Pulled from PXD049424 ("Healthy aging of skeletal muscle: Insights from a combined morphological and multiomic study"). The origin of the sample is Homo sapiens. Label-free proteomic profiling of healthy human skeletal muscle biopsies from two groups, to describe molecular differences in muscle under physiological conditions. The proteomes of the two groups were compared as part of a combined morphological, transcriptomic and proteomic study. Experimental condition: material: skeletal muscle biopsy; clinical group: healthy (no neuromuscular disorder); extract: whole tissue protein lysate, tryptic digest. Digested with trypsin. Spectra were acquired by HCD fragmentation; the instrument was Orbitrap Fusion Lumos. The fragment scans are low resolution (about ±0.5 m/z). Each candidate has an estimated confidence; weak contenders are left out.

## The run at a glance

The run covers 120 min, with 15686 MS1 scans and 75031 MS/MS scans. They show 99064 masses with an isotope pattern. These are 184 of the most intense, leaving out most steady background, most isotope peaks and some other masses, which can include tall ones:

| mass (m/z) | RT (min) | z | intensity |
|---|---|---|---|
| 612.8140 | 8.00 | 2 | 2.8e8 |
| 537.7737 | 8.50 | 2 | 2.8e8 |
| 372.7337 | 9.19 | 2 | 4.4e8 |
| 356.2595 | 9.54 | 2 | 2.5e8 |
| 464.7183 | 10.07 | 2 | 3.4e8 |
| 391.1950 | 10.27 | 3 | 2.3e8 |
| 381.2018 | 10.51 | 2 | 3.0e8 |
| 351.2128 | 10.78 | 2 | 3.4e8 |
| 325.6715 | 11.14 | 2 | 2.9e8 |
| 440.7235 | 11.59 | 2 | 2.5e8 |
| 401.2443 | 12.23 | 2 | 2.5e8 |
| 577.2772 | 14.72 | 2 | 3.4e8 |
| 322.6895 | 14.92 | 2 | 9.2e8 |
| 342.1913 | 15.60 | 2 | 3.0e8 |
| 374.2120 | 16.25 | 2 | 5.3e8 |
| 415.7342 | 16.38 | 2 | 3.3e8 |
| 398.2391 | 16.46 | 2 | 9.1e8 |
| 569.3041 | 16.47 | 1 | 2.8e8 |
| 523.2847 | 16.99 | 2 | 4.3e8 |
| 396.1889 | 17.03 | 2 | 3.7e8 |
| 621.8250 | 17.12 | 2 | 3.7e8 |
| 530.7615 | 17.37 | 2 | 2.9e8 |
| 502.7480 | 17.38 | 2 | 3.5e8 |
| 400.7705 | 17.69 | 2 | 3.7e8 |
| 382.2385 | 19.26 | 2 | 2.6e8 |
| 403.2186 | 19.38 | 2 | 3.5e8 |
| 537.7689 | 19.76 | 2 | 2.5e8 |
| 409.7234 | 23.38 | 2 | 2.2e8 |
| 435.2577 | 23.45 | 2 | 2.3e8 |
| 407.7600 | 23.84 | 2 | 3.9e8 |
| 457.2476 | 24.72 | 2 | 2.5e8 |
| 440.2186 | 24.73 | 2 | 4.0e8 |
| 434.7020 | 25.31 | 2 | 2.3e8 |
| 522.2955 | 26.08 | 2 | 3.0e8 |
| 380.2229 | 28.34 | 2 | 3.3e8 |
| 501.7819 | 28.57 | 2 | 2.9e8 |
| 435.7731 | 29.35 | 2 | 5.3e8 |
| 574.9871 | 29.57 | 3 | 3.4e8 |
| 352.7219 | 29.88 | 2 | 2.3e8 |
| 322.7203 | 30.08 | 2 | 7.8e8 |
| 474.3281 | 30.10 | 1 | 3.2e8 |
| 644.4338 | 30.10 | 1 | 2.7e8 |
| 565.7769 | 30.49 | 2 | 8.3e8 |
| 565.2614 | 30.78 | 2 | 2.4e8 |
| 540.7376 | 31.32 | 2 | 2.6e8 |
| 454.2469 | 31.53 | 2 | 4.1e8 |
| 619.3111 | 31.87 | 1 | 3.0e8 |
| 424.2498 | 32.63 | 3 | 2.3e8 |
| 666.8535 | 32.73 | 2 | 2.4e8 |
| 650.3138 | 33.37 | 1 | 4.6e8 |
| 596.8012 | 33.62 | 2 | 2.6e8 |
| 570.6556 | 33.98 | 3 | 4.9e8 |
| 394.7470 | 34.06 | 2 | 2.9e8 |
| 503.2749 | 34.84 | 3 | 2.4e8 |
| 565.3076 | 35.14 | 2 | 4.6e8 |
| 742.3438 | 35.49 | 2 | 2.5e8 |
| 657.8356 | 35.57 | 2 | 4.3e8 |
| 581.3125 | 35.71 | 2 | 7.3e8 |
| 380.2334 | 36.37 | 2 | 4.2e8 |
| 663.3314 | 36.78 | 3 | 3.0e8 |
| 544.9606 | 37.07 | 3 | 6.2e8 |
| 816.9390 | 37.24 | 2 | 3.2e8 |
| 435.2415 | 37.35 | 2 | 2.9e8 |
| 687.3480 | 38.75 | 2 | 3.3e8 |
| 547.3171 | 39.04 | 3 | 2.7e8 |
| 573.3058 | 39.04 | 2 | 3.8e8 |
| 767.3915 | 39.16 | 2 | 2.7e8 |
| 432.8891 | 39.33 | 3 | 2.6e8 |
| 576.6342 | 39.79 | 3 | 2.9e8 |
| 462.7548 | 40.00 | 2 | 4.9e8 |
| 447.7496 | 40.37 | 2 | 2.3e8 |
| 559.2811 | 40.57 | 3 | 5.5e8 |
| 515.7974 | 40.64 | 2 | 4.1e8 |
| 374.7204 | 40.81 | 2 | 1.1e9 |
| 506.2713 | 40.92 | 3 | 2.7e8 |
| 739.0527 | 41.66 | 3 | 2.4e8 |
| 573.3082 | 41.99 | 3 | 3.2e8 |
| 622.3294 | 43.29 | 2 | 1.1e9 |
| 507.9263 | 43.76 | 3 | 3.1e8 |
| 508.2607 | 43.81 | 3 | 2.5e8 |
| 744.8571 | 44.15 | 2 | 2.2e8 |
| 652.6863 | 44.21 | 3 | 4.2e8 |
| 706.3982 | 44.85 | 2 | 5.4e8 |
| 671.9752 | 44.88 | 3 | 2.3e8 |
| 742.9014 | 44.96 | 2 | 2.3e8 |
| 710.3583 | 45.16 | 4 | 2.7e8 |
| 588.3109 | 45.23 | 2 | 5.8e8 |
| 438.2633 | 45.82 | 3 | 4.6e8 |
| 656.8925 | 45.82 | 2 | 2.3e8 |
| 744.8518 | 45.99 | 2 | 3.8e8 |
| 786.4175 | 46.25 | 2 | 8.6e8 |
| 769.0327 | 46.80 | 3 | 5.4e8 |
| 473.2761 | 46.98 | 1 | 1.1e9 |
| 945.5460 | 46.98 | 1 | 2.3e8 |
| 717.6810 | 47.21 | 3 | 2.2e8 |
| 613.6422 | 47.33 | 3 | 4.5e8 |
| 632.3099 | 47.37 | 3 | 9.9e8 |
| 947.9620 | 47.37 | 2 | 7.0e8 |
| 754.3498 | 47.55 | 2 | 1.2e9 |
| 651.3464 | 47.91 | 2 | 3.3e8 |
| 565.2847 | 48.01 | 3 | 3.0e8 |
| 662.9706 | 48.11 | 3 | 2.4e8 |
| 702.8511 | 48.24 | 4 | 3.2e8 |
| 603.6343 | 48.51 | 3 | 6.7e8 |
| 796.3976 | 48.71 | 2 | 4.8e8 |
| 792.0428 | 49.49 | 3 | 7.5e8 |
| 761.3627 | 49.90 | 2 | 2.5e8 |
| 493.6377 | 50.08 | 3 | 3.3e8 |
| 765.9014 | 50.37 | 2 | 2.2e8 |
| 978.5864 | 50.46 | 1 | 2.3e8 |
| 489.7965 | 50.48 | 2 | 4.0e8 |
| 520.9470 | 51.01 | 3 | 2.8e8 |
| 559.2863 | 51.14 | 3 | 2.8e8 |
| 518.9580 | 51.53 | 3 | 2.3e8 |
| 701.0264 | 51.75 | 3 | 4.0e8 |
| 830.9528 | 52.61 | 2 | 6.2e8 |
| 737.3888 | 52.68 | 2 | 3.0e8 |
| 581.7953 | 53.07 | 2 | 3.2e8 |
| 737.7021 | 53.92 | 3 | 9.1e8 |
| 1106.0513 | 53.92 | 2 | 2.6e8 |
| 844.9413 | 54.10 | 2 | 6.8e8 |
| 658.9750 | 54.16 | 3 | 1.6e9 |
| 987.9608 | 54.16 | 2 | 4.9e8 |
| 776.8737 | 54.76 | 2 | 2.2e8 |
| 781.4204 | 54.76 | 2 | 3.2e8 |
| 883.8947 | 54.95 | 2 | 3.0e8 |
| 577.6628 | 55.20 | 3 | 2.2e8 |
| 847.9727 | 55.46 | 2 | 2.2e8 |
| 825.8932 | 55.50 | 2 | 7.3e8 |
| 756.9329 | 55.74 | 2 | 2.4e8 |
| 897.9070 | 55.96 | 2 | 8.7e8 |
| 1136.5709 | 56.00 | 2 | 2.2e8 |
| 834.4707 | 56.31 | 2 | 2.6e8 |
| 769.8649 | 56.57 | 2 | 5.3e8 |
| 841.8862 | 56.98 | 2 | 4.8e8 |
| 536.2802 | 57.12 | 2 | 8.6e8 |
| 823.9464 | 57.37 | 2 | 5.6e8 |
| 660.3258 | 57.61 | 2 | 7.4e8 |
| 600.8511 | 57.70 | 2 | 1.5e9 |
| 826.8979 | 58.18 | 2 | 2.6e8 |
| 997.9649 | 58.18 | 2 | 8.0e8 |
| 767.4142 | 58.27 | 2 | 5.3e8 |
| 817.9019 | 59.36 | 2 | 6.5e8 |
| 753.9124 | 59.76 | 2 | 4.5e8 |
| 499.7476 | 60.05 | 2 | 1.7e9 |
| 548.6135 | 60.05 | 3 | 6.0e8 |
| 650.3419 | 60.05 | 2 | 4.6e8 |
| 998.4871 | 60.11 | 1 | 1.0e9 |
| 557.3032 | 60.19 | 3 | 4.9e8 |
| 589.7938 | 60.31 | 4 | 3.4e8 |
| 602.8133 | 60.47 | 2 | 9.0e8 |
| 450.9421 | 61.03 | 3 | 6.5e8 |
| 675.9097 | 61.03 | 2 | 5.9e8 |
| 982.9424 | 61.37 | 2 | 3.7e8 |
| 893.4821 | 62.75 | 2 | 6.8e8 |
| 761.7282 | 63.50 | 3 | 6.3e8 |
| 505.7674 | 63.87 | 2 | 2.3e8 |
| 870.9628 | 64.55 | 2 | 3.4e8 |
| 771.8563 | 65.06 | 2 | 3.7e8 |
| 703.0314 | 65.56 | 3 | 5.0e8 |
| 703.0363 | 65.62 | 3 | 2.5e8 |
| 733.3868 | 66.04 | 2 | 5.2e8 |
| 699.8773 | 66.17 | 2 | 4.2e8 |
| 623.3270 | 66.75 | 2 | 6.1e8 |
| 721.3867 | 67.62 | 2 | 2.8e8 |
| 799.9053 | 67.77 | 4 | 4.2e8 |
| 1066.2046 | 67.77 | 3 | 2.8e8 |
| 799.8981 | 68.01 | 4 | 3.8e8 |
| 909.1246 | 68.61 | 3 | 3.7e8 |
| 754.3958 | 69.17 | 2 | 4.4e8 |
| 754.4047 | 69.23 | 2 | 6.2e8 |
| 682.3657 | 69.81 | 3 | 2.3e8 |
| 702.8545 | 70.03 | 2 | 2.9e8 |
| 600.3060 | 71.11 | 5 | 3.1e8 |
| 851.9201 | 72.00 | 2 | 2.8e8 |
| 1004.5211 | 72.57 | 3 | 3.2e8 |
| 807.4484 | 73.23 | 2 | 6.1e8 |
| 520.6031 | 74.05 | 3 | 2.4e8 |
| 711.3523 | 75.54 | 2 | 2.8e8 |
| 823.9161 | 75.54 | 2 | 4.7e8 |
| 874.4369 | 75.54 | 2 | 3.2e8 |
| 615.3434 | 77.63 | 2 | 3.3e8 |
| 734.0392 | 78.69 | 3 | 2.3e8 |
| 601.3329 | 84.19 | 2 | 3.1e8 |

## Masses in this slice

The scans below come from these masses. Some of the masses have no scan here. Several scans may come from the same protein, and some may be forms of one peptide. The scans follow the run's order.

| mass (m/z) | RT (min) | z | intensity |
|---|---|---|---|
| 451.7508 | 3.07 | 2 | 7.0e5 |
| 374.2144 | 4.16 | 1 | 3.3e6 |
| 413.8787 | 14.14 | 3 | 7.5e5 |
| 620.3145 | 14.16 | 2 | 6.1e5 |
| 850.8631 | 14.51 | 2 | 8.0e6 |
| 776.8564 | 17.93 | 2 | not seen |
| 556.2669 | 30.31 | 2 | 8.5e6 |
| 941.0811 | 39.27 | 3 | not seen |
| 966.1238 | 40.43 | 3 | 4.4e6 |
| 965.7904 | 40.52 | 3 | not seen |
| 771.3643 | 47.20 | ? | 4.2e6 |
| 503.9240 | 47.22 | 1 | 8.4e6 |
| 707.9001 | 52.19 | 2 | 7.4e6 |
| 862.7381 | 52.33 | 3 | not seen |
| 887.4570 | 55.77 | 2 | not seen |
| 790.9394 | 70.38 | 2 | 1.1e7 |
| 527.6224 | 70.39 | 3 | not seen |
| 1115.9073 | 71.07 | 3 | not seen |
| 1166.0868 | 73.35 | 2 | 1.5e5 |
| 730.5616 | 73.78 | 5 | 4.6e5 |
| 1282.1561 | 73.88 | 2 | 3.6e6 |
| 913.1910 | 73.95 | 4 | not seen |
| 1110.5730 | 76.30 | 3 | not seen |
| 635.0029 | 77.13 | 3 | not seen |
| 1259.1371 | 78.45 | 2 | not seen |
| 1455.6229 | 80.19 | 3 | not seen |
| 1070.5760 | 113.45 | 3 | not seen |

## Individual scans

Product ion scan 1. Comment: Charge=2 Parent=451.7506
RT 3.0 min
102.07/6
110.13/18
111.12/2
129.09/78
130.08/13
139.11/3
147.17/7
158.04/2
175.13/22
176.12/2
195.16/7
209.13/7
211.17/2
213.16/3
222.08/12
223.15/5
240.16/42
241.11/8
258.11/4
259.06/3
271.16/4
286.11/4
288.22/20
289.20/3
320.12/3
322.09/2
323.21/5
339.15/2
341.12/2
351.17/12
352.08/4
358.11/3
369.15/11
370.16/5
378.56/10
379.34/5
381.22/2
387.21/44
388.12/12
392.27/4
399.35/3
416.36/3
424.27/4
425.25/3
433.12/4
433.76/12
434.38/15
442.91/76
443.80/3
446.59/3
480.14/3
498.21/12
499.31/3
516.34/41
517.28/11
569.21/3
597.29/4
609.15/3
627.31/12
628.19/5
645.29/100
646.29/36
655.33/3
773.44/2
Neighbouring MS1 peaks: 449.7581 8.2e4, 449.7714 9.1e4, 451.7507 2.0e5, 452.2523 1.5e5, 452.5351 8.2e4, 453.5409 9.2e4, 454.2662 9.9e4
Ions assigned:
175.13: y1
288.22: y2
516.34: y4
645.29: y5
323.21: y5(2+)
773.44: y6
258.11: b2
271.16: y2-NH3
627.31: y5-H2O
240.16: b2-H2O
369.15: b3-H2O
498.21: b4-H2O
597.29: b5-H2O
102.07: a1
387.21: b3 or y3
442.91: p-H2O(2+)
517.28: y4 M+1
628.19: y5-H2O M+1
646.29: y5 M+1
Top candidate: EKEEVIR [0.99]
Source protein: Titin (TTN, Q8WZ42)

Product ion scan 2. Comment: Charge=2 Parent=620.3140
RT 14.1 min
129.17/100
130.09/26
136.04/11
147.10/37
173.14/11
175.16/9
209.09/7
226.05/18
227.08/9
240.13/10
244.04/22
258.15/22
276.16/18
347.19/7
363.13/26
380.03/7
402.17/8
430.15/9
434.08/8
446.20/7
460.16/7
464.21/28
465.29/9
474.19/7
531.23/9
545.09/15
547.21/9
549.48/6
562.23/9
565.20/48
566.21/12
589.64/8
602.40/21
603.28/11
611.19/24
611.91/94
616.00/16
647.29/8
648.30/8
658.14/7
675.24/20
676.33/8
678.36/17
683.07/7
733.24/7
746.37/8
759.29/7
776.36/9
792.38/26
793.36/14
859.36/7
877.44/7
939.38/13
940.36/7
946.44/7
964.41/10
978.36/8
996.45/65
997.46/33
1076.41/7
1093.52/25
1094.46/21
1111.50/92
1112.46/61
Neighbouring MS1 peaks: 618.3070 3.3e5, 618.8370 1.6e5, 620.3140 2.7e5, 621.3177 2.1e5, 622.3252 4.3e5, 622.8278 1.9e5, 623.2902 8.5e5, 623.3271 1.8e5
Ions assigned:
147.10: y1
276.16: y2
363.13: y3
464.21: y4
565.20: y5
678.36: y6
792.38: y7
939.38: y8
996.45: y9
1111.50: y10
244.04: b2
562.23: b5
675.24: b6
776.36: b7
877.44: b8
964.41: b9
1093.52: b10
129.17: y1-H2O
258.15: y2-H2O
446.20: y4-H2O
226.05: b2-H2O
430.15: b4-H2O
759.29: b7-NH3
859.36: b8-H2O
946.44: b9-H2O
1076.41: b10-NH3
647.29: a6
611.19: p-H2O(2+)
465.29: y4 M+1
566.21: y5 M+1
676.33: b6 M+1
793.36: y7 M+1
940.36: y8 M+1
997.46: y9 M+1
1112.46: y10 M+1
Top candidate: KDGFNITTSEK [0.99]
Source protein: Titin (TTN, Q8WZ42)

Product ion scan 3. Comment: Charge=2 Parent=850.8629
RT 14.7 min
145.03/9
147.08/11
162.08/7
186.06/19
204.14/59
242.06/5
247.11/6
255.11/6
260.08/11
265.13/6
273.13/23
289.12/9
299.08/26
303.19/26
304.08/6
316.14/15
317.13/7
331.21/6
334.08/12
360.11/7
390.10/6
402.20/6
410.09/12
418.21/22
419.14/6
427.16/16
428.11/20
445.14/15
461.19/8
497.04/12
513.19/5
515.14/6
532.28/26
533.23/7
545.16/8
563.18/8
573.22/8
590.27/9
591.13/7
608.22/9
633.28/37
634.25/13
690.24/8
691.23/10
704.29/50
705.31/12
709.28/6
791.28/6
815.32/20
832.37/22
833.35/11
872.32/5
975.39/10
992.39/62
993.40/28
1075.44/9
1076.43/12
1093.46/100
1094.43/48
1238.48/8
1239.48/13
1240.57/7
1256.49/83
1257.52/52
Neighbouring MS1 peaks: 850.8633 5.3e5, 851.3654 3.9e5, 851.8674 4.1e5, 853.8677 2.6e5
Ions assigned:
147.08: y1
204.14: y2
303.19: y3
418.21: y4
532.28: y5
633.28: y6
704.29: y7
832.37: y8
992.39: y9
497.04: y9(2+)
1093.46: y10
1256.49: y11
260.08: b3
317.13: b4
445.14: b5
608.22: b6
709.28: b7
186.06: y2-H2O
515.14: y5-NH3
815.32: y8-NH3
975.39: y9-NH3
1075.44: y10-H2O
1076.43: y10-NH3
1238.48: y11-H2O
1239.48: y11-NH3
242.06: b3-H2O
299.08: b4-H2O
427.16: b5-H2O
428.11: b5-NH3
590.27: b6-H2O
691.23: b7-H2O
145.03: a2
289.12: a4
419.14: y4 M+1
533.23: y5 M+1
634.25: y6 M+1
705.31: y7 M+1
833.35: y8 M+1
993.40: y9 M+1
1094.43: y10 M+1
1240.57: y11-NH3 M+1
1257.52: y11 M+1
Top candidate: GDSGQYTC[Carbamidomethyl]QATNDVGK [0.99]
Source protein: Titin (TTN, Q8WZ42)

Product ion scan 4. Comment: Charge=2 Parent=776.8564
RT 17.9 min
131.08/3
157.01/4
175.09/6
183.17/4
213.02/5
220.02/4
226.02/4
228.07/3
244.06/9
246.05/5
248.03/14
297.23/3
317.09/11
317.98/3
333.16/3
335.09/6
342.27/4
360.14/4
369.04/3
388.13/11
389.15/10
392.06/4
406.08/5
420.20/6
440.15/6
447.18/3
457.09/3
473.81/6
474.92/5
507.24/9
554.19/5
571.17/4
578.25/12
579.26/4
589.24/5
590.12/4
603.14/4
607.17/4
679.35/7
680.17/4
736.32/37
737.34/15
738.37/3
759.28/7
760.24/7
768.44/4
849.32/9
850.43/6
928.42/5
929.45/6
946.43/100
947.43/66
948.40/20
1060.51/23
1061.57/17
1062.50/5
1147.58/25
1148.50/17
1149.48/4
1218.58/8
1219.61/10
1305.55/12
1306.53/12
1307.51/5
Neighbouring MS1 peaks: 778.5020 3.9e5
Ions assigned:
175.09: y1
246.05: y2
333.16: y3
420.20: y4
507.24: y5
578.25: y6
679.35: y7
736.32: y8
849.32: y9
946.43: y10
473.81: y10(2+)
1060.51: y11
1147.58: y12
1218.58: y13
1305.55: y14
248.03: b2
335.09: b3
406.08: b4
607.17: b6
1307.51: b14
157.01: y1-H2O
228.07: y2-H2O
928.42: y10-H2O
929.45: y10-NH3
317.09: b3-H2O
388.13: b4-H2O
589.24: b6-H2O
220.02: a2
680.17: y7 M+1
737.34: y8 M+1
850.43: y9 M+1
947.43: y10 M+1
1061.57: y11 M+1
1148.50: y12 M+1
1306.53: y14 M+1
Top candidate: SC[Carbamidomethyl]SASNPLGTASSSAR [0.99]
Source protein: Titin (TTN, Q8WZ42)

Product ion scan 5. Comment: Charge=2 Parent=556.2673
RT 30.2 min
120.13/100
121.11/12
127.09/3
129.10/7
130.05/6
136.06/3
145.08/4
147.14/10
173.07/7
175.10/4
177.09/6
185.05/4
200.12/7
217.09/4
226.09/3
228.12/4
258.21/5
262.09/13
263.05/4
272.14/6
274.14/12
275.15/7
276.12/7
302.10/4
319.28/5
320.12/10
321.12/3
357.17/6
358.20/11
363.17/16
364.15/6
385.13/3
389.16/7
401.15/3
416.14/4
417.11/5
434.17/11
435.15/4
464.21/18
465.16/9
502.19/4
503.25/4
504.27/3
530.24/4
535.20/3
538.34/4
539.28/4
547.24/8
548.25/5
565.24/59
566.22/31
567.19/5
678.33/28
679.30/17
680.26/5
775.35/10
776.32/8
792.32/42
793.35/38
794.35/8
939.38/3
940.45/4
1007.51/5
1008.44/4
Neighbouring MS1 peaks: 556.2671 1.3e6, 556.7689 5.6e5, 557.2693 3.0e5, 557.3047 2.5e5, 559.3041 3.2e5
Relative to scan 2, the neutral mass is about 128.09 Da lighter. The peaks in common include scan 2's y1, y2, y3, y4, y5, y6, y7 and y8. Shifted by that mass: that scan's b5 to 434.17 (b4 here).
Ions assigned:
147.14: y1
276.12: y2
363.17: y3
464.21: y4
565.24: y5
678.33: y6
792.32: y7
939.38: y8
173.07: b2
320.12: b3
434.17: b4
129.10: y1-H2O
258.21: y2-H2O
274.14: y5-H2O(2+)
775.35: y7-NH3
302.10: b3-H2O
416.14: b4-H2O
417.11: b4-NH3
530.24: b5-NH3
145.08: a2
120.13: immonium F
364.15: y3 M+1
435.15: b4 M+1
Top candidate: DGFNITTSEK [0.99]
Source protein: Titin (TTN, Q8WZ42)

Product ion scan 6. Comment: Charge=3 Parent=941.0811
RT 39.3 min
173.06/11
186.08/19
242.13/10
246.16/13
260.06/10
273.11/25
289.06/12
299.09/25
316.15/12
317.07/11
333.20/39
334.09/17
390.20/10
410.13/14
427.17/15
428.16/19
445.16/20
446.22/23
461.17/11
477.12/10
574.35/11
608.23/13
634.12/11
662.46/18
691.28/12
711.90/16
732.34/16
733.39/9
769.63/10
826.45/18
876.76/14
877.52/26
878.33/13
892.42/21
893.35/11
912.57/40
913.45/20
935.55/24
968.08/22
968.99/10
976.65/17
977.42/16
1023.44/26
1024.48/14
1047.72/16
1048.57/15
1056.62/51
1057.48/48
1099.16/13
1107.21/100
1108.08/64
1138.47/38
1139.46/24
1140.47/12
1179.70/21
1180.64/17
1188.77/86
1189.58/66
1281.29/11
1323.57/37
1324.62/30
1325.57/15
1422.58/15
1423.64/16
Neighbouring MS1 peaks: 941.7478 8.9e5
Ions assigned:
246.16: y2
333.20: y3
446.22: y4
574.35: y5
732.34: y7
892.42: y8
1023.44: y9
1138.47: y10
1323.57: y12
662.46: y12(2+)
1422.58: y13
711.90: y13(2+)
769.63: y14(2+)
826.45: y15(2+)
876.76: y16(2+)
912.57: y17(2+)
976.65: y18(2+)
1056.62: y19(2+)
1107.21: y20(2+)
1188.77: y21(2+)
1281.29: y23(2+)
173.06: b2
260.06: b3
445.16: b5
608.23: b6
316.15: y3-NH3
299.09: b4-H2O
427.17: b5-H2O
289.06: a4
428.16: b5-NH3 or y4-H2O
733.39: y7 M+1
893.35: y8 M+1
1024.48: y9 M+1
1139.46: y10 M+1
1423.64: y13 M+1
Top candidate: GDSGQYTC[Carbamidomethyl]QATNDVGKDMC[Carbamidomethyl]SAQLSVK as its M+1 isotope [0.99]
Source protein: Titin (TTN, Q8WZ42)

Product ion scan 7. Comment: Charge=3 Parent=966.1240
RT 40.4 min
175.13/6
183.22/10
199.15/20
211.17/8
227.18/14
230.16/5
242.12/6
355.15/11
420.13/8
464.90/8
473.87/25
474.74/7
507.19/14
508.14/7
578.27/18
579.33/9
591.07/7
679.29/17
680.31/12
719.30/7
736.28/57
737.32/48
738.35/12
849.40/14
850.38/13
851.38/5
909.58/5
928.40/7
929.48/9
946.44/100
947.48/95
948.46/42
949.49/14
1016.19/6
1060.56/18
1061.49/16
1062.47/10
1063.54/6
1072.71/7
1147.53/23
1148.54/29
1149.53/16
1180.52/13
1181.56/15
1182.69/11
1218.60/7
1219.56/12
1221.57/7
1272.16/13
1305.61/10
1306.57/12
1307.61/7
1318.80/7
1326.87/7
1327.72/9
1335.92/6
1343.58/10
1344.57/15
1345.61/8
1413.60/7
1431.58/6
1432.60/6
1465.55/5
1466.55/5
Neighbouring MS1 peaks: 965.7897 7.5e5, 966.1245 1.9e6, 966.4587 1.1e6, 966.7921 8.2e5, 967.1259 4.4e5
Ions assigned:
175.13: y1
420.13: y4
507.19: y5
578.27: y6
679.29: y7
736.28: y8
849.40: y9
946.44: y10
473.87: y10(2+)
1060.56: y11
1147.53: y12
1218.60: y13
1305.61: y14
1465.55: y15
227.18: b2
355.15: b3
1180.52: b11
1343.58: b12
719.30: y8-NH3
929.48: y10-NH3
1413.60: b13-NH3
909.58: b17-H2O(2+)
199.15: a2
1466.55: y15 M+1
Top candidate: ILQTDLSHSGQYSC[Carbamidomethyl]SASNPLGTASSSAR as its M+1 isotope [0.70]; or ILQTDLSHSGQ[Deamidated]YSC[Carbamidomethyl]SASNPLGTASSSAR [0.15]
Source protein: Titin (TTN, Q8WZ42), if the peptide is right

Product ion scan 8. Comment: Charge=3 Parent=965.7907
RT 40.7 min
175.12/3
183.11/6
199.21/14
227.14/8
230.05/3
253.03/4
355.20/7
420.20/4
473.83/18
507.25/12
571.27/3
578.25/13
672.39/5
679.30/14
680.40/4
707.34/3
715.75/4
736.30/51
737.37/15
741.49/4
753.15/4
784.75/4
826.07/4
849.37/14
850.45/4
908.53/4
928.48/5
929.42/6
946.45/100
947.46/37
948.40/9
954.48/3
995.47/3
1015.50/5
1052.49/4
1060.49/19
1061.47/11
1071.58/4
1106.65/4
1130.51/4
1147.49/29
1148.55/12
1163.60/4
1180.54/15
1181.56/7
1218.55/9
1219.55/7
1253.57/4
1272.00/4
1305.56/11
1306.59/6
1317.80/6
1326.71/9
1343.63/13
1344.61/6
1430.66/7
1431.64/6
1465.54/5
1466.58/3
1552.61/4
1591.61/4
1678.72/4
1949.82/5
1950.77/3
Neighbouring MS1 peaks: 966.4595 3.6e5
Relative to scan 4, the neutral mass is about 1342.65 Da heavier. Shared peaks include scan 4's y8, y9, y10, y10(2+), y11, y12, y13 and y14. Shifted by that mass: that scan's b6 to 1949.82 (b18 here).
Ions assigned:
175.12: y1
420.20: y4
507.25: y5
578.25: y6
679.30: y7
736.30: y8
849.37: y9
946.45: y10
473.83: y10(2+)
1060.49: y11
1147.49: y12
1218.55: y13
1305.56: y14
1465.54: y15
1552.61: y16
1106.65: y22(2+)
227.14: b2
355.20: b3
571.27: b5
908.53: b8
995.47: b9
1052.49: b10
1180.54: b11
1343.63: b12
672.39: b12(2+)
1430.66: b13
715.75: b13(2+)
1949.82: b18
928.48: y10-H2O
929.42: y10-NH3
1130.51: y12-NH3
1071.58: b20-H2O(2+)
199.21: a2
680.40: y7 M+1
737.37: y8 M+1
850.45: y9 M+1
947.46: y10 M+1
1061.47: y11 M+1
1148.55: y12 M+1
1181.56: b11 M+1
1219.55: y13 M+1
1306.59: y14 M+1
1344.61: b12 M+1
1431.64: b13 M+1
1466.58: y15 M+1
1950.77: b18 M+1
Top candidate: ILQTDLSHSGQYSC[Carbamidomethyl]SASNPLGTASSSAR [0.99]
Source protein: Titin (TTN, Q8WZ42)

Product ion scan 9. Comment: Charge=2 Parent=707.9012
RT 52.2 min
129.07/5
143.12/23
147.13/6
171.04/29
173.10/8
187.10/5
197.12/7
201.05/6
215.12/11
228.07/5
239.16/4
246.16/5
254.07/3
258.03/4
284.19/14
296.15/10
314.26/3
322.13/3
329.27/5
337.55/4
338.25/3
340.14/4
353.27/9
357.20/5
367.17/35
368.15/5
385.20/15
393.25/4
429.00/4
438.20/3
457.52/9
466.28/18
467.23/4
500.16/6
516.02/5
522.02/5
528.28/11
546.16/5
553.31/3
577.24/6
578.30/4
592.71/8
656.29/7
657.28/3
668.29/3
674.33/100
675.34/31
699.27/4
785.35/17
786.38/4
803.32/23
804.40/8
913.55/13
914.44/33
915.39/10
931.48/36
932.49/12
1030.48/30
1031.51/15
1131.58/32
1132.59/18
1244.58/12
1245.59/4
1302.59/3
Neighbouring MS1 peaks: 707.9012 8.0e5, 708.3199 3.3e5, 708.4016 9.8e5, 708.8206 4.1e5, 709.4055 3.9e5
Ions assigned:
147.13: y1
246.16: y2
393.25: y3
577.24: y5
674.33: y6
337.55: y6(2+)
803.32: y7
931.48: y8
1030.48: y9
1131.58: y10
1244.58: y11
171.04: b2
284.19: b3
385.20: b4
129.07: y1-H2O
228.07: y2-H2O
656.29: y6-H2O
785.35: y7-H2O
914.44: y8-NH3
367.17: b4-H2O
466.28: b5-H2O
143.12: a2
357.20: a4
675.34: y6 M+1
804.40: y7 M+1
915.39: y8-NH3 M+1
932.49: y8 M+1
1031.51: y9 M+1
1132.59: y10 M+1
1245.59: y11 M+1
Top candidate: AVLTVQEPPSFVK [0.99]
Source protein: Titin (TTN, Q8WZ42)

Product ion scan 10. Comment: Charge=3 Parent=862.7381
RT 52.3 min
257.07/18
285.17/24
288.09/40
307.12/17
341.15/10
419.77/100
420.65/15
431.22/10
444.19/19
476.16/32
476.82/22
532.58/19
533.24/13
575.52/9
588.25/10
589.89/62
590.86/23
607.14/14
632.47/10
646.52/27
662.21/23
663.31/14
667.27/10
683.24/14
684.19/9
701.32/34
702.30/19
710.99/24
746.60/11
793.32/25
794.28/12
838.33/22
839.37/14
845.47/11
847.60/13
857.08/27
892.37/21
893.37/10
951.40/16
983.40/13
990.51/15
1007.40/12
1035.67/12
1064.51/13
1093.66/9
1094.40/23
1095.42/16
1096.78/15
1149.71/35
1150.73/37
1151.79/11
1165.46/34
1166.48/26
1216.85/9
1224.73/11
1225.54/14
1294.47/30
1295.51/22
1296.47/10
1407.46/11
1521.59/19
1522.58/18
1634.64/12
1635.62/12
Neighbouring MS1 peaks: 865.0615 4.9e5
Ions assigned:
307.12: y2
444.19: y3
607.14: y4
793.32: y6
892.37: y7
1007.40: y8
1094.40: y9
1165.46: y10
1294.47: y11
1407.46: y12
1521.59: y13
1634.64: y14
1093.66: y19(2+)
1150.73: y20(2+)
1224.73: y21(2+)
285.17: b2
588.25: b5
701.32: b6
838.33: b7
419.77: b7(2+)
951.40: b8
476.16: b8(2+)
1064.51: b9
533.24: b9(2+)
589.89: b10(2+)
646.52: b11(2+)
431.22: b11(3+)
710.99: b12(2+)
746.60: b13(2+)
847.60: b15(2+)
683.24: b6-H2O
257.07: a2
702.30: b6 M+1
794.28: y6 M+1
839.37: b7 M+1
893.37: y7 M+1
1095.42: y9 M+1
1166.48: y10 M+1
1295.51: y11 M+1
1522.58: y13 M+1
1635.62: y14 M+1
Top candidate: HFDTSLHILNLEASDVGEYHC[Carbamidomethyl]K as its M+1 isotope [0.85]
Source protein: Titin (TTN, Q8WZ42)

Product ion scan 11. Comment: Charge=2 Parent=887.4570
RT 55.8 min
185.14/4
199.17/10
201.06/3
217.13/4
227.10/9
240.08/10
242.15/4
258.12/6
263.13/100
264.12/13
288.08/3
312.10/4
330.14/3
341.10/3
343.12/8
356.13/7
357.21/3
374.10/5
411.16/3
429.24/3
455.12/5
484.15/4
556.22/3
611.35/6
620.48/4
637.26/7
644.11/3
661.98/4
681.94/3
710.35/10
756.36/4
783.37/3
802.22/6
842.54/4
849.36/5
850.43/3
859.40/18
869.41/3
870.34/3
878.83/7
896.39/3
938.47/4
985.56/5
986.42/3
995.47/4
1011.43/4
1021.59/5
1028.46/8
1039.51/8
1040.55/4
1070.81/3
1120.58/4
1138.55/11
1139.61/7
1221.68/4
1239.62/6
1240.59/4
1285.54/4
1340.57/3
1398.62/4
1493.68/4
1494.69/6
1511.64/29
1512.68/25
Ions assigned:
263.13: y2
227.10: b2
356.13: b3
710.35: b6
938.47: b8
1039.51: b9
1138.55: b10
1239.62: b11
1340.57: b12
1511.64: b14
1021.59: b9-H2O
1120.58: b10-H2O
1221.68: b11-H2O
1493.68: b14-H2O
1494.69: b14-NH3
199.17: a2
1040.55: b9 M+1
1139.61: b10 M+1
1240.59: b11 M+1
1512.68: b14 M+1
Top candidate: IIEKPEPMTVTTGNPF [0.99]
Source protein: Titin (TTN, Q8WZ42)

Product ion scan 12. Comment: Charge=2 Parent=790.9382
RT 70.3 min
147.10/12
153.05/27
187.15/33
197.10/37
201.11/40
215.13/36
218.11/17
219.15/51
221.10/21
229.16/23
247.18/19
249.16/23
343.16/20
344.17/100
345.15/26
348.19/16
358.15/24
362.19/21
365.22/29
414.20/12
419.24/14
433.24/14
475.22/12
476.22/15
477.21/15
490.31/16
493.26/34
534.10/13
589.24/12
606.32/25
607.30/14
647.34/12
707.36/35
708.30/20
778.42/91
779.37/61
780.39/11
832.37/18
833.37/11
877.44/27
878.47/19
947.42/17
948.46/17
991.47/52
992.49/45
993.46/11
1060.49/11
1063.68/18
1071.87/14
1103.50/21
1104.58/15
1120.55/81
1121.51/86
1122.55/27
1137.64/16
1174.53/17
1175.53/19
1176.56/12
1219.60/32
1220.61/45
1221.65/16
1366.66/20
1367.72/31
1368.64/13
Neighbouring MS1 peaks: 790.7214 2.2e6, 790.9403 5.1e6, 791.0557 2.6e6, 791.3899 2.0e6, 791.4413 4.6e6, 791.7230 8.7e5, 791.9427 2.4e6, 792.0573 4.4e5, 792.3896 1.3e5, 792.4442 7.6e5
Ions assigned:
147.10: y1
218.11: y2
365.22: y3
493.26: y4
606.32: y5
707.36: y6
778.42: y7
877.44: y8
991.47: y9
1120.55: y10
1219.60: y11
1366.66: y12
215.13: b2
362.19: b3
201.11: y2-NH3
348.19: y3-NH3
475.22: y4-H2O
476.22: y4-NH3
589.24: y5-NH3
1103.50: y10-NH3
197.10: b2-H2O
344.17: b3-H2O
187.15: a2
433.24: a4
708.30: y6 M+1
878.47: y8 M+1
1104.58: y10-NH3 M+1
Top candidate: ITFVENVATLQFAK [0.99]
Source protein: Titin (TTN, Q8WZ42)

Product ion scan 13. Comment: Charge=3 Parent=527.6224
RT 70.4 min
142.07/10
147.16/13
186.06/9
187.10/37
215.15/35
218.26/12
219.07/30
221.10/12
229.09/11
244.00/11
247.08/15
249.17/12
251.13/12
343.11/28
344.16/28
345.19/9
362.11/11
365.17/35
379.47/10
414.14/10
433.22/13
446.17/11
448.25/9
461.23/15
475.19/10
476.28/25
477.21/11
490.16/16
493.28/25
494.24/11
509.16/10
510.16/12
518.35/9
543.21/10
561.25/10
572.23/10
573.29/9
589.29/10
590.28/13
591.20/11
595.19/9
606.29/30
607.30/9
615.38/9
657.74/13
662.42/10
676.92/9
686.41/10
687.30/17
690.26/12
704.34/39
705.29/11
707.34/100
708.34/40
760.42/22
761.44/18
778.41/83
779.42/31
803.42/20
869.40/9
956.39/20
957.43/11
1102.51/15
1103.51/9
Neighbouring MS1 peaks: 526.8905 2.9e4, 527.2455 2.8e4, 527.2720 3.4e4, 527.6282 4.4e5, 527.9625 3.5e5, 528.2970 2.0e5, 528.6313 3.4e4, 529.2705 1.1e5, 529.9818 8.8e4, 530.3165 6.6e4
Same neutral mass as scan 12, in a different charge state and at about the same time. Recurring here: that scan's b3, y1, y2, y3, y4, y5, y6 and y7.
Ions assigned:
147.16: y1
218.26: y2
365.17: y3
493.28: y4
247.08: y4(2+)
606.29: y5
707.34: y6
778.41: y7
561.25: y10(2+)
215.15: b2
362.11: b3
461.23: b4
590.28: b5
704.34: b6
803.42: b7
475.19: y4-H2O
589.29: y5-NH3
760.42: y7-H2O
687.30: b6-NH3
187.10: a2
433.22: a4
494.24: y4 M+1
607.30: y5 M+1
705.29: b6 M+1
708.34: y6 M+1
779.42: y7 M+1
Top candidate: ITFVENVATLQFAK [0.90]
Source protein: Titin (TTN, Q8WZ42)

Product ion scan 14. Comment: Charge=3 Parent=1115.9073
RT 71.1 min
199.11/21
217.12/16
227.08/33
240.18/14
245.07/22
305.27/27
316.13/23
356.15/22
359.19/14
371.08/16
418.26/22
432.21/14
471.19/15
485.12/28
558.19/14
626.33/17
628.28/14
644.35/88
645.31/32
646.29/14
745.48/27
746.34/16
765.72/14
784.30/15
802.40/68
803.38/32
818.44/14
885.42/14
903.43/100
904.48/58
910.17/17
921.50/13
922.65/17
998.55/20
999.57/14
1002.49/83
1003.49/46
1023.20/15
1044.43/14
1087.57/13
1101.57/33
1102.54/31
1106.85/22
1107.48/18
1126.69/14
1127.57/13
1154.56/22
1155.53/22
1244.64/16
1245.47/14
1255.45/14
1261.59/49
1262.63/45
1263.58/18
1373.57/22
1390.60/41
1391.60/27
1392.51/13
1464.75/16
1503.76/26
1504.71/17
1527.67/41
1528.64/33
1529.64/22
Ions assigned:
305.27: y3
418.26: y4
644.35: y6
745.48: y7
802.40: y8
903.43: y9
1002.49: y10
1101.57: y11
1261.59: y12
1390.60: y13
1503.76: y14
910.17: y17(2+)
227.08: b2
356.15: b3
1154.56: b10
628.28: b11(2+)
1527.67: b14
1464.75: b27(2+)
626.33: y6-H2O
784.30: y8-H2O
885.42: y9-H2O
1244.64: y12-NH3
1373.57: y13-NH3
1087.57: y21-H2O(2+)
199.11: a2
645.31: y6 M+1
746.34: y7 M+1
803.38: y8 M+1
904.48: y9 M+1
1003.49: y10 M+1
1245.47: y12-NH3 M+1
1262.63: y12 M+1
1391.60: y13 M+1
1504.71: y14 M+1
1528.64: b14 M+1
Top candidate: IIEKPEPM[Oxidation]TVTTGNPFALEC[Carbamidomethyl]VVTGTPELSAK [0.99]
Source protein: Titin (TTN, Q8WZ42)

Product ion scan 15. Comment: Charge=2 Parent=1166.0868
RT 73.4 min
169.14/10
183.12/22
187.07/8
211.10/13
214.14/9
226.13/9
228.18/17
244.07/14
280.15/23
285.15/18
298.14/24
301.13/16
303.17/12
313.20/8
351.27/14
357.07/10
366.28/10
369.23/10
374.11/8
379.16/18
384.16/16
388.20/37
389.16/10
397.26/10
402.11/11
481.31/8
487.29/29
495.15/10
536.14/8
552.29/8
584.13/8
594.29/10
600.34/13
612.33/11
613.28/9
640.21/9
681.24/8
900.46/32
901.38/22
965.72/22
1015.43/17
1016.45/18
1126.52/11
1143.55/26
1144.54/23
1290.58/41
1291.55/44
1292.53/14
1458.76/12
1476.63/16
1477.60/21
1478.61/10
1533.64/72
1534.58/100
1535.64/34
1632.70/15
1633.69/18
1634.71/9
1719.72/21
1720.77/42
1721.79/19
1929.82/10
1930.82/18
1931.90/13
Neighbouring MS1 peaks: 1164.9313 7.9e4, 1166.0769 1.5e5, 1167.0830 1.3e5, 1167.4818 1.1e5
Ions assigned:
301.13: y3
388.20: y4
487.29: y5
600.34: y6
900.46: y9
1015.43: y10
1143.55: y11
1290.58: y12
1476.63: y13
1533.64: y14
1632.70: y15
1719.72: y16
1929.82: y18
965.72: y18(2+)
187.07: b2
402.11: b5
612.33: b7
1126.52: y11-NH3
1458.76: y13-H2O
169.14: b2-H2O
313.20: b4-H2O
384.16: b5-H2O
481.31: b6-H2O
594.29: b7-H2O
681.24: b8-H2O
303.17: a4
374.11: a5
226.13: b3-H2O or y2-H2O
244.07: b3 or y2
389.16: y4 M+1
901.38: y9 M+1
1144.54: y11 M+1
1633.69: y15 M+1
Top candidate: VSGSAPISVGWFQDGNEIVSGPK [0.99]
Source protein: Titin (TTN, Q8WZ42)

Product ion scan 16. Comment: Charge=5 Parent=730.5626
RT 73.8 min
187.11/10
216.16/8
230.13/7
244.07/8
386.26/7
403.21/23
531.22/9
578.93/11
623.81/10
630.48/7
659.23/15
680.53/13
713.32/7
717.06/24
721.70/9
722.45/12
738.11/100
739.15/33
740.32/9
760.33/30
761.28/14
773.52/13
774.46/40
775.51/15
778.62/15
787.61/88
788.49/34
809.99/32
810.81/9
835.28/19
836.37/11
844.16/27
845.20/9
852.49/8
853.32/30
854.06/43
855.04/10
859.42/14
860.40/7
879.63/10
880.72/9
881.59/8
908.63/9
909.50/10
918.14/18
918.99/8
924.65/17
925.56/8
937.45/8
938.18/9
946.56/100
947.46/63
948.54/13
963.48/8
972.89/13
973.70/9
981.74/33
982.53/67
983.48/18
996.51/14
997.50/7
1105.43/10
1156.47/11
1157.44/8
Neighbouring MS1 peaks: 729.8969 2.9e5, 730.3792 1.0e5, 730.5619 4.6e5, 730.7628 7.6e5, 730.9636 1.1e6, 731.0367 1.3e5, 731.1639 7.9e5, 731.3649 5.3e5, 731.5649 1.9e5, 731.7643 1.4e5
Ions assigned:
403.21: y3
531.22: y4
659.23: y6
760.33: y7
859.42: y8
996.51: y9
1156.47: y10
578.93: y10(2+)
717.06: y12(2+)
774.46: y13(2+)
809.99: y14(2+)
853.32: y15(2+)
918.14: y16(2+)
946.56: y17(2+)
981.74: y18(2+)
216.16: b2
722.45: b6
963.48: b8
623.81: b11(2+)
680.53: b12(2+)
738.11: b13(2+)
787.61: b14(2+)
844.16: b15(2+)
879.63: b16(2+)
386.26: y3-NH3
937.45: y17-H2O(2+)
972.89: y18-H2O(2+) or b18(2+)
761.28: y7 M+1
860.40: y8 M+1
997.50: y9 M+1
1157.44: y10 M+1
Top candidate: KSPFFDIKPVSIDVIAGESADFEC[Carbamidomethyl]HVTGAQPMR [0.99]
Source protein: Titin (TTN, Q8WZ42)

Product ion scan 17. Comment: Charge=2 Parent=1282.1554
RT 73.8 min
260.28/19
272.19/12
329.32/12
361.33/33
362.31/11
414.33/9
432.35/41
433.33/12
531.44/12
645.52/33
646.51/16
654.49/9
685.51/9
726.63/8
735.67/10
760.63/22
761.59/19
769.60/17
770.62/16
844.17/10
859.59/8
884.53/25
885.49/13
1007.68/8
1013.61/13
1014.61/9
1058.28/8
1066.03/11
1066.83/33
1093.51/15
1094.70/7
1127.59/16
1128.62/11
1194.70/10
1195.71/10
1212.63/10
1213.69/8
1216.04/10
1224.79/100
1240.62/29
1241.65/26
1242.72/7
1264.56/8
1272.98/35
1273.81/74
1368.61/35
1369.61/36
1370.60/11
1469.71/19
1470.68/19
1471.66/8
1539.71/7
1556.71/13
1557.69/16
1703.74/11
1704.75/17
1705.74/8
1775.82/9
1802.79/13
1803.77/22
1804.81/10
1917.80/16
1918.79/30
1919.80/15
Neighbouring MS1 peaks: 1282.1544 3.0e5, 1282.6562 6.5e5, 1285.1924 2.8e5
Ions assigned:
260.28: y2
361.33: y3
432.35: y4
531.44: y5
645.52: y6
760.63: y7
859.59: y8
1093.51: y10
1194.70: y11
272.19: b3
654.49: b6
769.60: b7
884.53: b8
1013.61: b9
1127.59: b10
1240.62: b11
1368.61: b12
1469.71: b13
735.67: b13(2+)
1556.71: b14
1703.74: b15
1802.79: b16
1917.80: b17
414.33: y4-H2O
1539.71: b14-NH3
1272.98: p-H2O(2+)
362.31: y3 M+1
433.33: y4 M+1
646.51: y6 M+1
885.49: b8 M+1
1014.61: b9 M+1
1094.70: y10 M+1
1128.62: b10 M+1
1241.65: b11 M+1
1369.61: b12 M+1
1470.68: b13 M+1
1557.69: b14 M+1
Top candidate: DGVLLRDDENLQTSFVDNVATLK as its M+1 isotope [0.80]; or DGVLLRDDENLQ[Deamidated]TSFVDNVATLK [0.05]
The extra dalton could be deamidation or an isotope peak.
Source protein: Titin (TTN, Q8WZ42)

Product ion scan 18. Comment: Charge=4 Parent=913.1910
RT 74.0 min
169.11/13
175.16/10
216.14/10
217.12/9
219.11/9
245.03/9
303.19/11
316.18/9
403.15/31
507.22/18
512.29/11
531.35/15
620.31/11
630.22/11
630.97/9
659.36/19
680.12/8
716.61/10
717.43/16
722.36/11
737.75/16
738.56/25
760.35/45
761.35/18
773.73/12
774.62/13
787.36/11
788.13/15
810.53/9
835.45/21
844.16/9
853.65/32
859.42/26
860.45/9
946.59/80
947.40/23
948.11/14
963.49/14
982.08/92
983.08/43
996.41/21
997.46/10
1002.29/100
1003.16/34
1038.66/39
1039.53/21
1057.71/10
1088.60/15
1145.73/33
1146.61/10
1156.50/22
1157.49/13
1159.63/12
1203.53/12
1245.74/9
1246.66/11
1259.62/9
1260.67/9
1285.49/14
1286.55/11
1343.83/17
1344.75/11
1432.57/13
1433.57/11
Ions assigned:
175.16: y1
403.15: y3
531.35: y4
659.36: y6
760.35: y7
859.42: y8
996.41: y9
1156.50: y10
1285.49: y11
1432.57: y12
853.65: y15(2+)
946.59: y17(2+)
982.08: y18(2+)
1038.66: y19(2+)
1145.73: y21(2+)
1245.74: y23(2+)
1343.83: y25(2+)
216.14: b2
722.36: b6
835.45: b7
963.49: b8
1159.63: b10
1246.66: b11
787.36: b14(2+)
844.16: b15(2+)
761.35: y7 M+1
860.45: y8 M+1
997.46: y9 M+1
1157.49: y10 M+1
1286.55: y11 M+1
1433.57: y12 M+1
Top candidate: KSPFFDIKPVSIDVIAGESADFEC[Carbamidomethyl]HVTGAQPMR as its M+1 isotope [0.70]
Source protein: Titin (TTN, Q8WZ42), if the peptide is right

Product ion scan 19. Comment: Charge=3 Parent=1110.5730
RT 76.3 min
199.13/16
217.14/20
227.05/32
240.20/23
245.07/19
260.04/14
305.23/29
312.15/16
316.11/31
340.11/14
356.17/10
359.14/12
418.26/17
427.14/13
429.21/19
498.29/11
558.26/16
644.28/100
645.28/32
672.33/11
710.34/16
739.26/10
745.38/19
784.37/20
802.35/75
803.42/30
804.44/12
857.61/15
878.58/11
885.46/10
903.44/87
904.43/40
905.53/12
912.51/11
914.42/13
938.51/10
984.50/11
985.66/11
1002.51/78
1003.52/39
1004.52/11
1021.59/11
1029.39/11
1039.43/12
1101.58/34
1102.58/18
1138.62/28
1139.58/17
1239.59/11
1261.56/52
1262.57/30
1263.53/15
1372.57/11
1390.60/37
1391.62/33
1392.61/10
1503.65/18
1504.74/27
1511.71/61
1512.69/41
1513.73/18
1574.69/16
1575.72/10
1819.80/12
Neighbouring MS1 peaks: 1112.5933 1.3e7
Against scan 14, this peptide measures about 16.00 Da lighter. Shared peaks include scan 14's y7, y8, y9, y10, y11, y12, y13 and y14. Shifted by that mass: that scan's b10 to 1138.62, b14 to 1511.71.
Ions assigned:
305.23: y3
418.26: y4
644.28: y6
745.38: y7
802.35: y8
903.44: y9
1002.51: y10
1101.58: y11
1261.56: y12
1390.60: y13
1503.65: y14
1574.69: y15
227.05: b2
356.17: b3
710.34: b6
938.51: b8
1039.43: b9
1138.62: b10
1239.59: b11
1511.71: b14
878.58: b16(2+)
914.42: b17(2+)
784.37: y8-H2O
885.46: y9-H2O
984.50: y10-H2O
1372.57: y13-H2O
1021.59: b9-H2O
199.13: a2
1504.74: b28-NH3(2+) or b28-H2O(2+)
645.28: y6 M+1
803.42: y8 M+1
904.43: y9 M+1
1003.52: y10 M+1
1102.58: y11 M+1
1139.58: b10 M+1
1262.57: y12 M+1
1391.62: y13 M+1
1512.69: b14 M+1
1575.72: y15 M+1
Top candidate: IIEKPEPMTVTTGNPFALEC[Carbamidomethyl]VVTGTPELSAK [0.99]
Source protein: Titin (TTN, Q8WZ42)

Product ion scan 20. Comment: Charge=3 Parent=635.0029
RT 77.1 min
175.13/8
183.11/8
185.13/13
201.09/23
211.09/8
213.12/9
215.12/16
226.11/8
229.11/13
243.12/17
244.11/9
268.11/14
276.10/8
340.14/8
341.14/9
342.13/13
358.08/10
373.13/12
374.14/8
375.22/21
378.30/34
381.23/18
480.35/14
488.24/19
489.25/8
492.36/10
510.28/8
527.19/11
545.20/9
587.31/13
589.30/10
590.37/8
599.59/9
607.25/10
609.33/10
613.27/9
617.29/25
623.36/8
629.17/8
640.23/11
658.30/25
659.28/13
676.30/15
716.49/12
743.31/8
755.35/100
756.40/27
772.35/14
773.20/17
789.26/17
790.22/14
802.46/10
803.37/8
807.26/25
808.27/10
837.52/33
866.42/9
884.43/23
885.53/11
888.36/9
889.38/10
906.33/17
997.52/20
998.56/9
Ions assigned:
276.10: y2
375.22: y3
488.24: y4
587.31: y5
658.30: y6
755.35: y7
378.30: y7(2+)
884.43: y8
997.52: y9
676.30: b6
807.26: b7
906.33: b8
510.28: b9(2+)
623.36: b11(2+)
226.11: b2-H2O
789.26: b7-H2O
888.36: b8-H2O
629.17: p-H2O(3+)
489.25: y4 M+1
659.28: y6 M+1
756.40: y7 M+1
808.27: b7 M+1
885.53: y8 M+1
998.56: y9 M+1
Top candidate: ENM[Oxidation]ATLMVLEPAVIVEK [0.99]
Source protein: Titin (TTN, Q8WZ42)

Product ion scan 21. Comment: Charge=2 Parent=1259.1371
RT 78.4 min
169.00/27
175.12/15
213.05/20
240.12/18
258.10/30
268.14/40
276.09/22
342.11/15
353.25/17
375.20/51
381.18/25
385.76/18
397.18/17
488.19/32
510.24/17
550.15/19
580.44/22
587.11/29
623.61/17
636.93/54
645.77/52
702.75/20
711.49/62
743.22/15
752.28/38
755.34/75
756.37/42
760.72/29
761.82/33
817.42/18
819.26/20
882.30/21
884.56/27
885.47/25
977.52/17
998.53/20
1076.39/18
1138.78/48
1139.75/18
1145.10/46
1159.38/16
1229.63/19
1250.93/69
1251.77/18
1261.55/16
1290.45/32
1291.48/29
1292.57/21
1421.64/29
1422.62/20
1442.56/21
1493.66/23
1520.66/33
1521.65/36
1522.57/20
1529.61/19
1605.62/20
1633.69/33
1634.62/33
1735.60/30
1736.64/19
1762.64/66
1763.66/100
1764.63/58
Relative to scan 20, this peptide measures about 614.27 Da heavier. Shared peaks include scan 20's y2, y3, y4, y5, y7 and y8. Moved by the same mass, divided by the ion's charge: scan 20's b6 to 1290.45 (b12 here), b7 to 1421.64 (b13 here), b8 to 1520.66 (b14 here), b9(2+) to 817.42 (b15(2+) here).
Ions assigned:
276.09: y2
375.20: y3
488.19: y4
587.11: y5
755.34: y7
884.56: y8
1076.39: b10
1290.45: b12
645.77: b12(2+)
1421.64: b13
711.49: b13(2+)
1520.66: b14
1633.69: b15
817.42: b15(2+)
1762.64: b16
213.05: b2-NH3
743.22: b7-NH3
1159.38: b11-H2O
977.52: a9
1250.93: p-NH3(2+)
756.37: y7 M+1
1291.48: b12 M+1
1422.62: b13 M+1
1521.65: b14 M+1
1634.62: b15 M+1
Top candidate: NDGGMRENMATLMVLEPAVIVEK [0.90]
Source protein: Titin (TTN, Q8WZ42)

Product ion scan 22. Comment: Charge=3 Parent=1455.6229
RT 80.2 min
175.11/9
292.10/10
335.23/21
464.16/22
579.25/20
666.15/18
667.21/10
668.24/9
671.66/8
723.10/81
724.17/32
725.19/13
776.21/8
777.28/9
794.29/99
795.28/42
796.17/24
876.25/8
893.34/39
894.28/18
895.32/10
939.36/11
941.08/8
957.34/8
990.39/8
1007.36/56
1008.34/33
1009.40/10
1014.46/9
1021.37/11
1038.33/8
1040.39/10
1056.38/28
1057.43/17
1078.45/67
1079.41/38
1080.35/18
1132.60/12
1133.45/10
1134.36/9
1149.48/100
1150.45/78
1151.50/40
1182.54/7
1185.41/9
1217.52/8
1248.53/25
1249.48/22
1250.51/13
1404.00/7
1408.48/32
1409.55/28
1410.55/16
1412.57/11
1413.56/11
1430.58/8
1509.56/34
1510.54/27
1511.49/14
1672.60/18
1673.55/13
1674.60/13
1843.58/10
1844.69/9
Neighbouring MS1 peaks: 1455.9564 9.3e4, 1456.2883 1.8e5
Ions assigned:
175.11: y1
335.23: y2
464.16: y3
579.25: y4
666.15: y5
723.10: y6
794.29: y7
893.34: y8
1007.36: y9
1078.45: y10
1149.48: y11
1248.53: y12
1408.48: y13
1509.56: y14
1672.60: y15
1132.60: y21(2+)
1404.00: y26(2+)
292.10: b2
957.34: b8
1056.38: b9
1430.58: b12
776.21: y7-H2O
777.28: y7-NH3
876.25: y8-NH3
990.39: y9-NH3
939.36: b8-H2O
1038.33: b9-H2O
1412.57: b12-H2O
1413.56: b12-NH3
667.21: y5 M+1
724.17: y6 M+1
795.28: y7 M+1
894.28: y8 M+1
1008.34: y9 M+1
1057.43: b9 M+1
1079.41: y10 M+1
1150.45: y11 M+1
1249.48: y12 M+1
1409.55: y13 M+1
1510.54: y14 M+1
1673.55: y15 M+1
Top candidate: YQTTFSDNVC[Carbamidomethyl]TLQLNSLDSSDMGNYTC[Carbamidomethyl]VAANVAGSDEC[Carbamidomethyl]R as its M+1 isotope [0.60]; or YQTTFSDNVC[Carbamidomethyl]TLQLNSLDSSDMGN[Deamidated]YTC[Carbamidomethyl]VAANVAGSDEC[Carbamidomethyl]R [0.10]; or YQTTFSDNVC[Carbamidomethyl]TLQLNSLDSSDMGNYTC[Carbamidomethyl]VAAN[Deamidated]VAGSDEC[Carbamidomethyl]R [0.05]; or YQTTFSDNVC[Carbamidomethyl]TLQLN[Deamidated]SLDSSDMGNYTC[Carbamidomethyl]VAANVAGSDEC[Carbamidomethyl]R [0.05]
Source protein: Titin (TTN, Q8WZ42)

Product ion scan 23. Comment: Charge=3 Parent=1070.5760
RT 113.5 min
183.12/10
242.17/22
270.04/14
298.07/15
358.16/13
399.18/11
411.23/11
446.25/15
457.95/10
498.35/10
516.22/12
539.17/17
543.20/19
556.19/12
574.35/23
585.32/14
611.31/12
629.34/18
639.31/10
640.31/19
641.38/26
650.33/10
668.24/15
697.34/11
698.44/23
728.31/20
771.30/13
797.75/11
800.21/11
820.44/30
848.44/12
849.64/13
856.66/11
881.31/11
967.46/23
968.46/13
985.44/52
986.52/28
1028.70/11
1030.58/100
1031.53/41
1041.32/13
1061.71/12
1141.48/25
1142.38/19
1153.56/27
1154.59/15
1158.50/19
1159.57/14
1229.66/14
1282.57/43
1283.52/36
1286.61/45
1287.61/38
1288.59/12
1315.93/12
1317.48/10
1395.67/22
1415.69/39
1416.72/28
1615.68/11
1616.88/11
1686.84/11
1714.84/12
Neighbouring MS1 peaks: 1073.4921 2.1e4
Ions assigned:
446.25: y3
574.35: y4
820.44: y6
1030.58: y8
1158.50: y9
1229.66: y10
1286.61: y11
1415.69: y12
1615.68: y14
1686.84: y15
629.34: b6
728.31: b7
985.44: b10
1153.56: b12
1282.57: b13
1395.67: b14
698.44: b14(2+)
797.75: b16(2+)
242.17: y2-H2O
556.19: y4-H2O
1141.48: y9-NH3
298.07: b3-H2O
611.31: b6-H2O
967.46: b10-H2O
411.23: b4-H2O or y6(2+)
986.52: b10 M+1
1031.53: y8 M+1
1142.38: y9-NH3 M+1
1154.59: b12 M+1
1159.57: y9 M+1
1283.52: b13 M+1
1287.61: y11 M+1
1416.72: y12 M+1
Top candidate: LN[Deamidated]SLTVVAGEPAELQASIEGAQPIFVQWLK [0.95]
Source protein: Titin (TTN, Q8WZ42)

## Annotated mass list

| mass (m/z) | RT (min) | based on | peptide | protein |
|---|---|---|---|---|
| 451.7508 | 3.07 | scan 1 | EKEEVIR | TTN |
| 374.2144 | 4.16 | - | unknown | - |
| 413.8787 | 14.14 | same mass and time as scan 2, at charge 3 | KDGFNITTSEK | TTN |
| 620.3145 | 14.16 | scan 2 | KDGFNITTSEK | TTN |
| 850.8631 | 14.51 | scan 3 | GDSGQYTC[Carbamidomethyl]QATNDVGK | TTN |
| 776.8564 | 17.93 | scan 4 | SC[Carbamidomethyl]SASNPLGTASSSAR | TTN |
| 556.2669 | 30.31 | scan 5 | DGFNITTSEK | TTN |
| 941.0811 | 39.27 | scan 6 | GDSGQYTC[Carbamidomethyl]QATNDVGKDMC[Carbamidomethyl]SAQLSVK as its M+1 isotope | TTN |
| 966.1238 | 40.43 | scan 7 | ILQTDLSHSGQYSC[Carbamidomethyl]SASNPLGTASSSAR as its M+1 isotope (uncertain) | TTN, if the peptide is right |
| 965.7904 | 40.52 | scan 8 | ILQTDLSHSGQYSC[Carbamidomethyl]SASNPLGTASSSAR | TTN |
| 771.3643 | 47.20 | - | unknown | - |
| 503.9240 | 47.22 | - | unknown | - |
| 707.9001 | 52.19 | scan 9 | AVLTVQEPPSFVK | TTN |
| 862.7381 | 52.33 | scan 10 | HFDTSLHILNLEASDVGEYHC[Carbamidomethyl]K as its M+1 isotope | TTN |
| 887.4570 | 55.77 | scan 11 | IIEKPEPMTVTTGNPF | TTN |
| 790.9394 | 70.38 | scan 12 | ITFVENVATLQFAK | TTN |
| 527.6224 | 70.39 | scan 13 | ITFVENVATLQFAK | TTN |
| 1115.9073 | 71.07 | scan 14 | IIEKPEPM[Oxidation]TVTTGNPFALEC[Carbamidomethyl]VVTGTPELSAK | TTN |
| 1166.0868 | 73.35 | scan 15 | VSGSAPISVGWFQDGNEIVSGPK | TTN |
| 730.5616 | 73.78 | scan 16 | KSPFFDIKPVSIDVIAGESADFEC[Carbamidomethyl]HVTGAQPMR | TTN |
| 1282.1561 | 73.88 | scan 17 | DGVLLRDDENLQTSFVDNVATLK as its M+1 isotope (uncertain) | TTN |
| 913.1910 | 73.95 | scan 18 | KSPFFDIKPVSIDVIAGESADFEC[Carbamidomethyl]HVTGAQPMR as its M+1 isotope (uncertain) | TTN, if the peptide is right |
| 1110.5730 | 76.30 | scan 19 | IIEKPEPMTVTTGNPFALEC[Carbamidomethyl]VVTGTPELSAK | TTN |
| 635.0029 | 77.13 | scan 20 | ENM[Oxidation]ATLMVLEPAVIVEK | TTN |
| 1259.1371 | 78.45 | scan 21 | NDGGMRENMATLMVLEPAVIVEK | TTN |
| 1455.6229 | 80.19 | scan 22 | YQTTFSDNVC[Carbamidomethyl]TLQLNSLDSSDMGNYTC[Carbamidomethyl]VAANVAGSDEC[Carbamidomethyl]R as its M+1 isotope (modification uncertain) | TTN |
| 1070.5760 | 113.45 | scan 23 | LN[Deamidated]SLTVVAGEPAELQASIEGAQPIFVQWLK | TTN |

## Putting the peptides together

- Scans 1, 2, 3, 4, 5, 6, 8, 9, 10, 11, 12, 13, 14, 15, 16, 17, 19, 20, 21, 22 and 23: 19 peptides of Titin (TTN, Q8WZ42). These scans cover residues 6543-6579, 6586-6599, 6614-6636, 6773-6824, 6948-6958, 7138-7188, 7196-7228, 7263-7288, 7437-7458, 7574-7604 and 7691-7713 of its 34350 residues. Scans 7 and 18 may belong here too.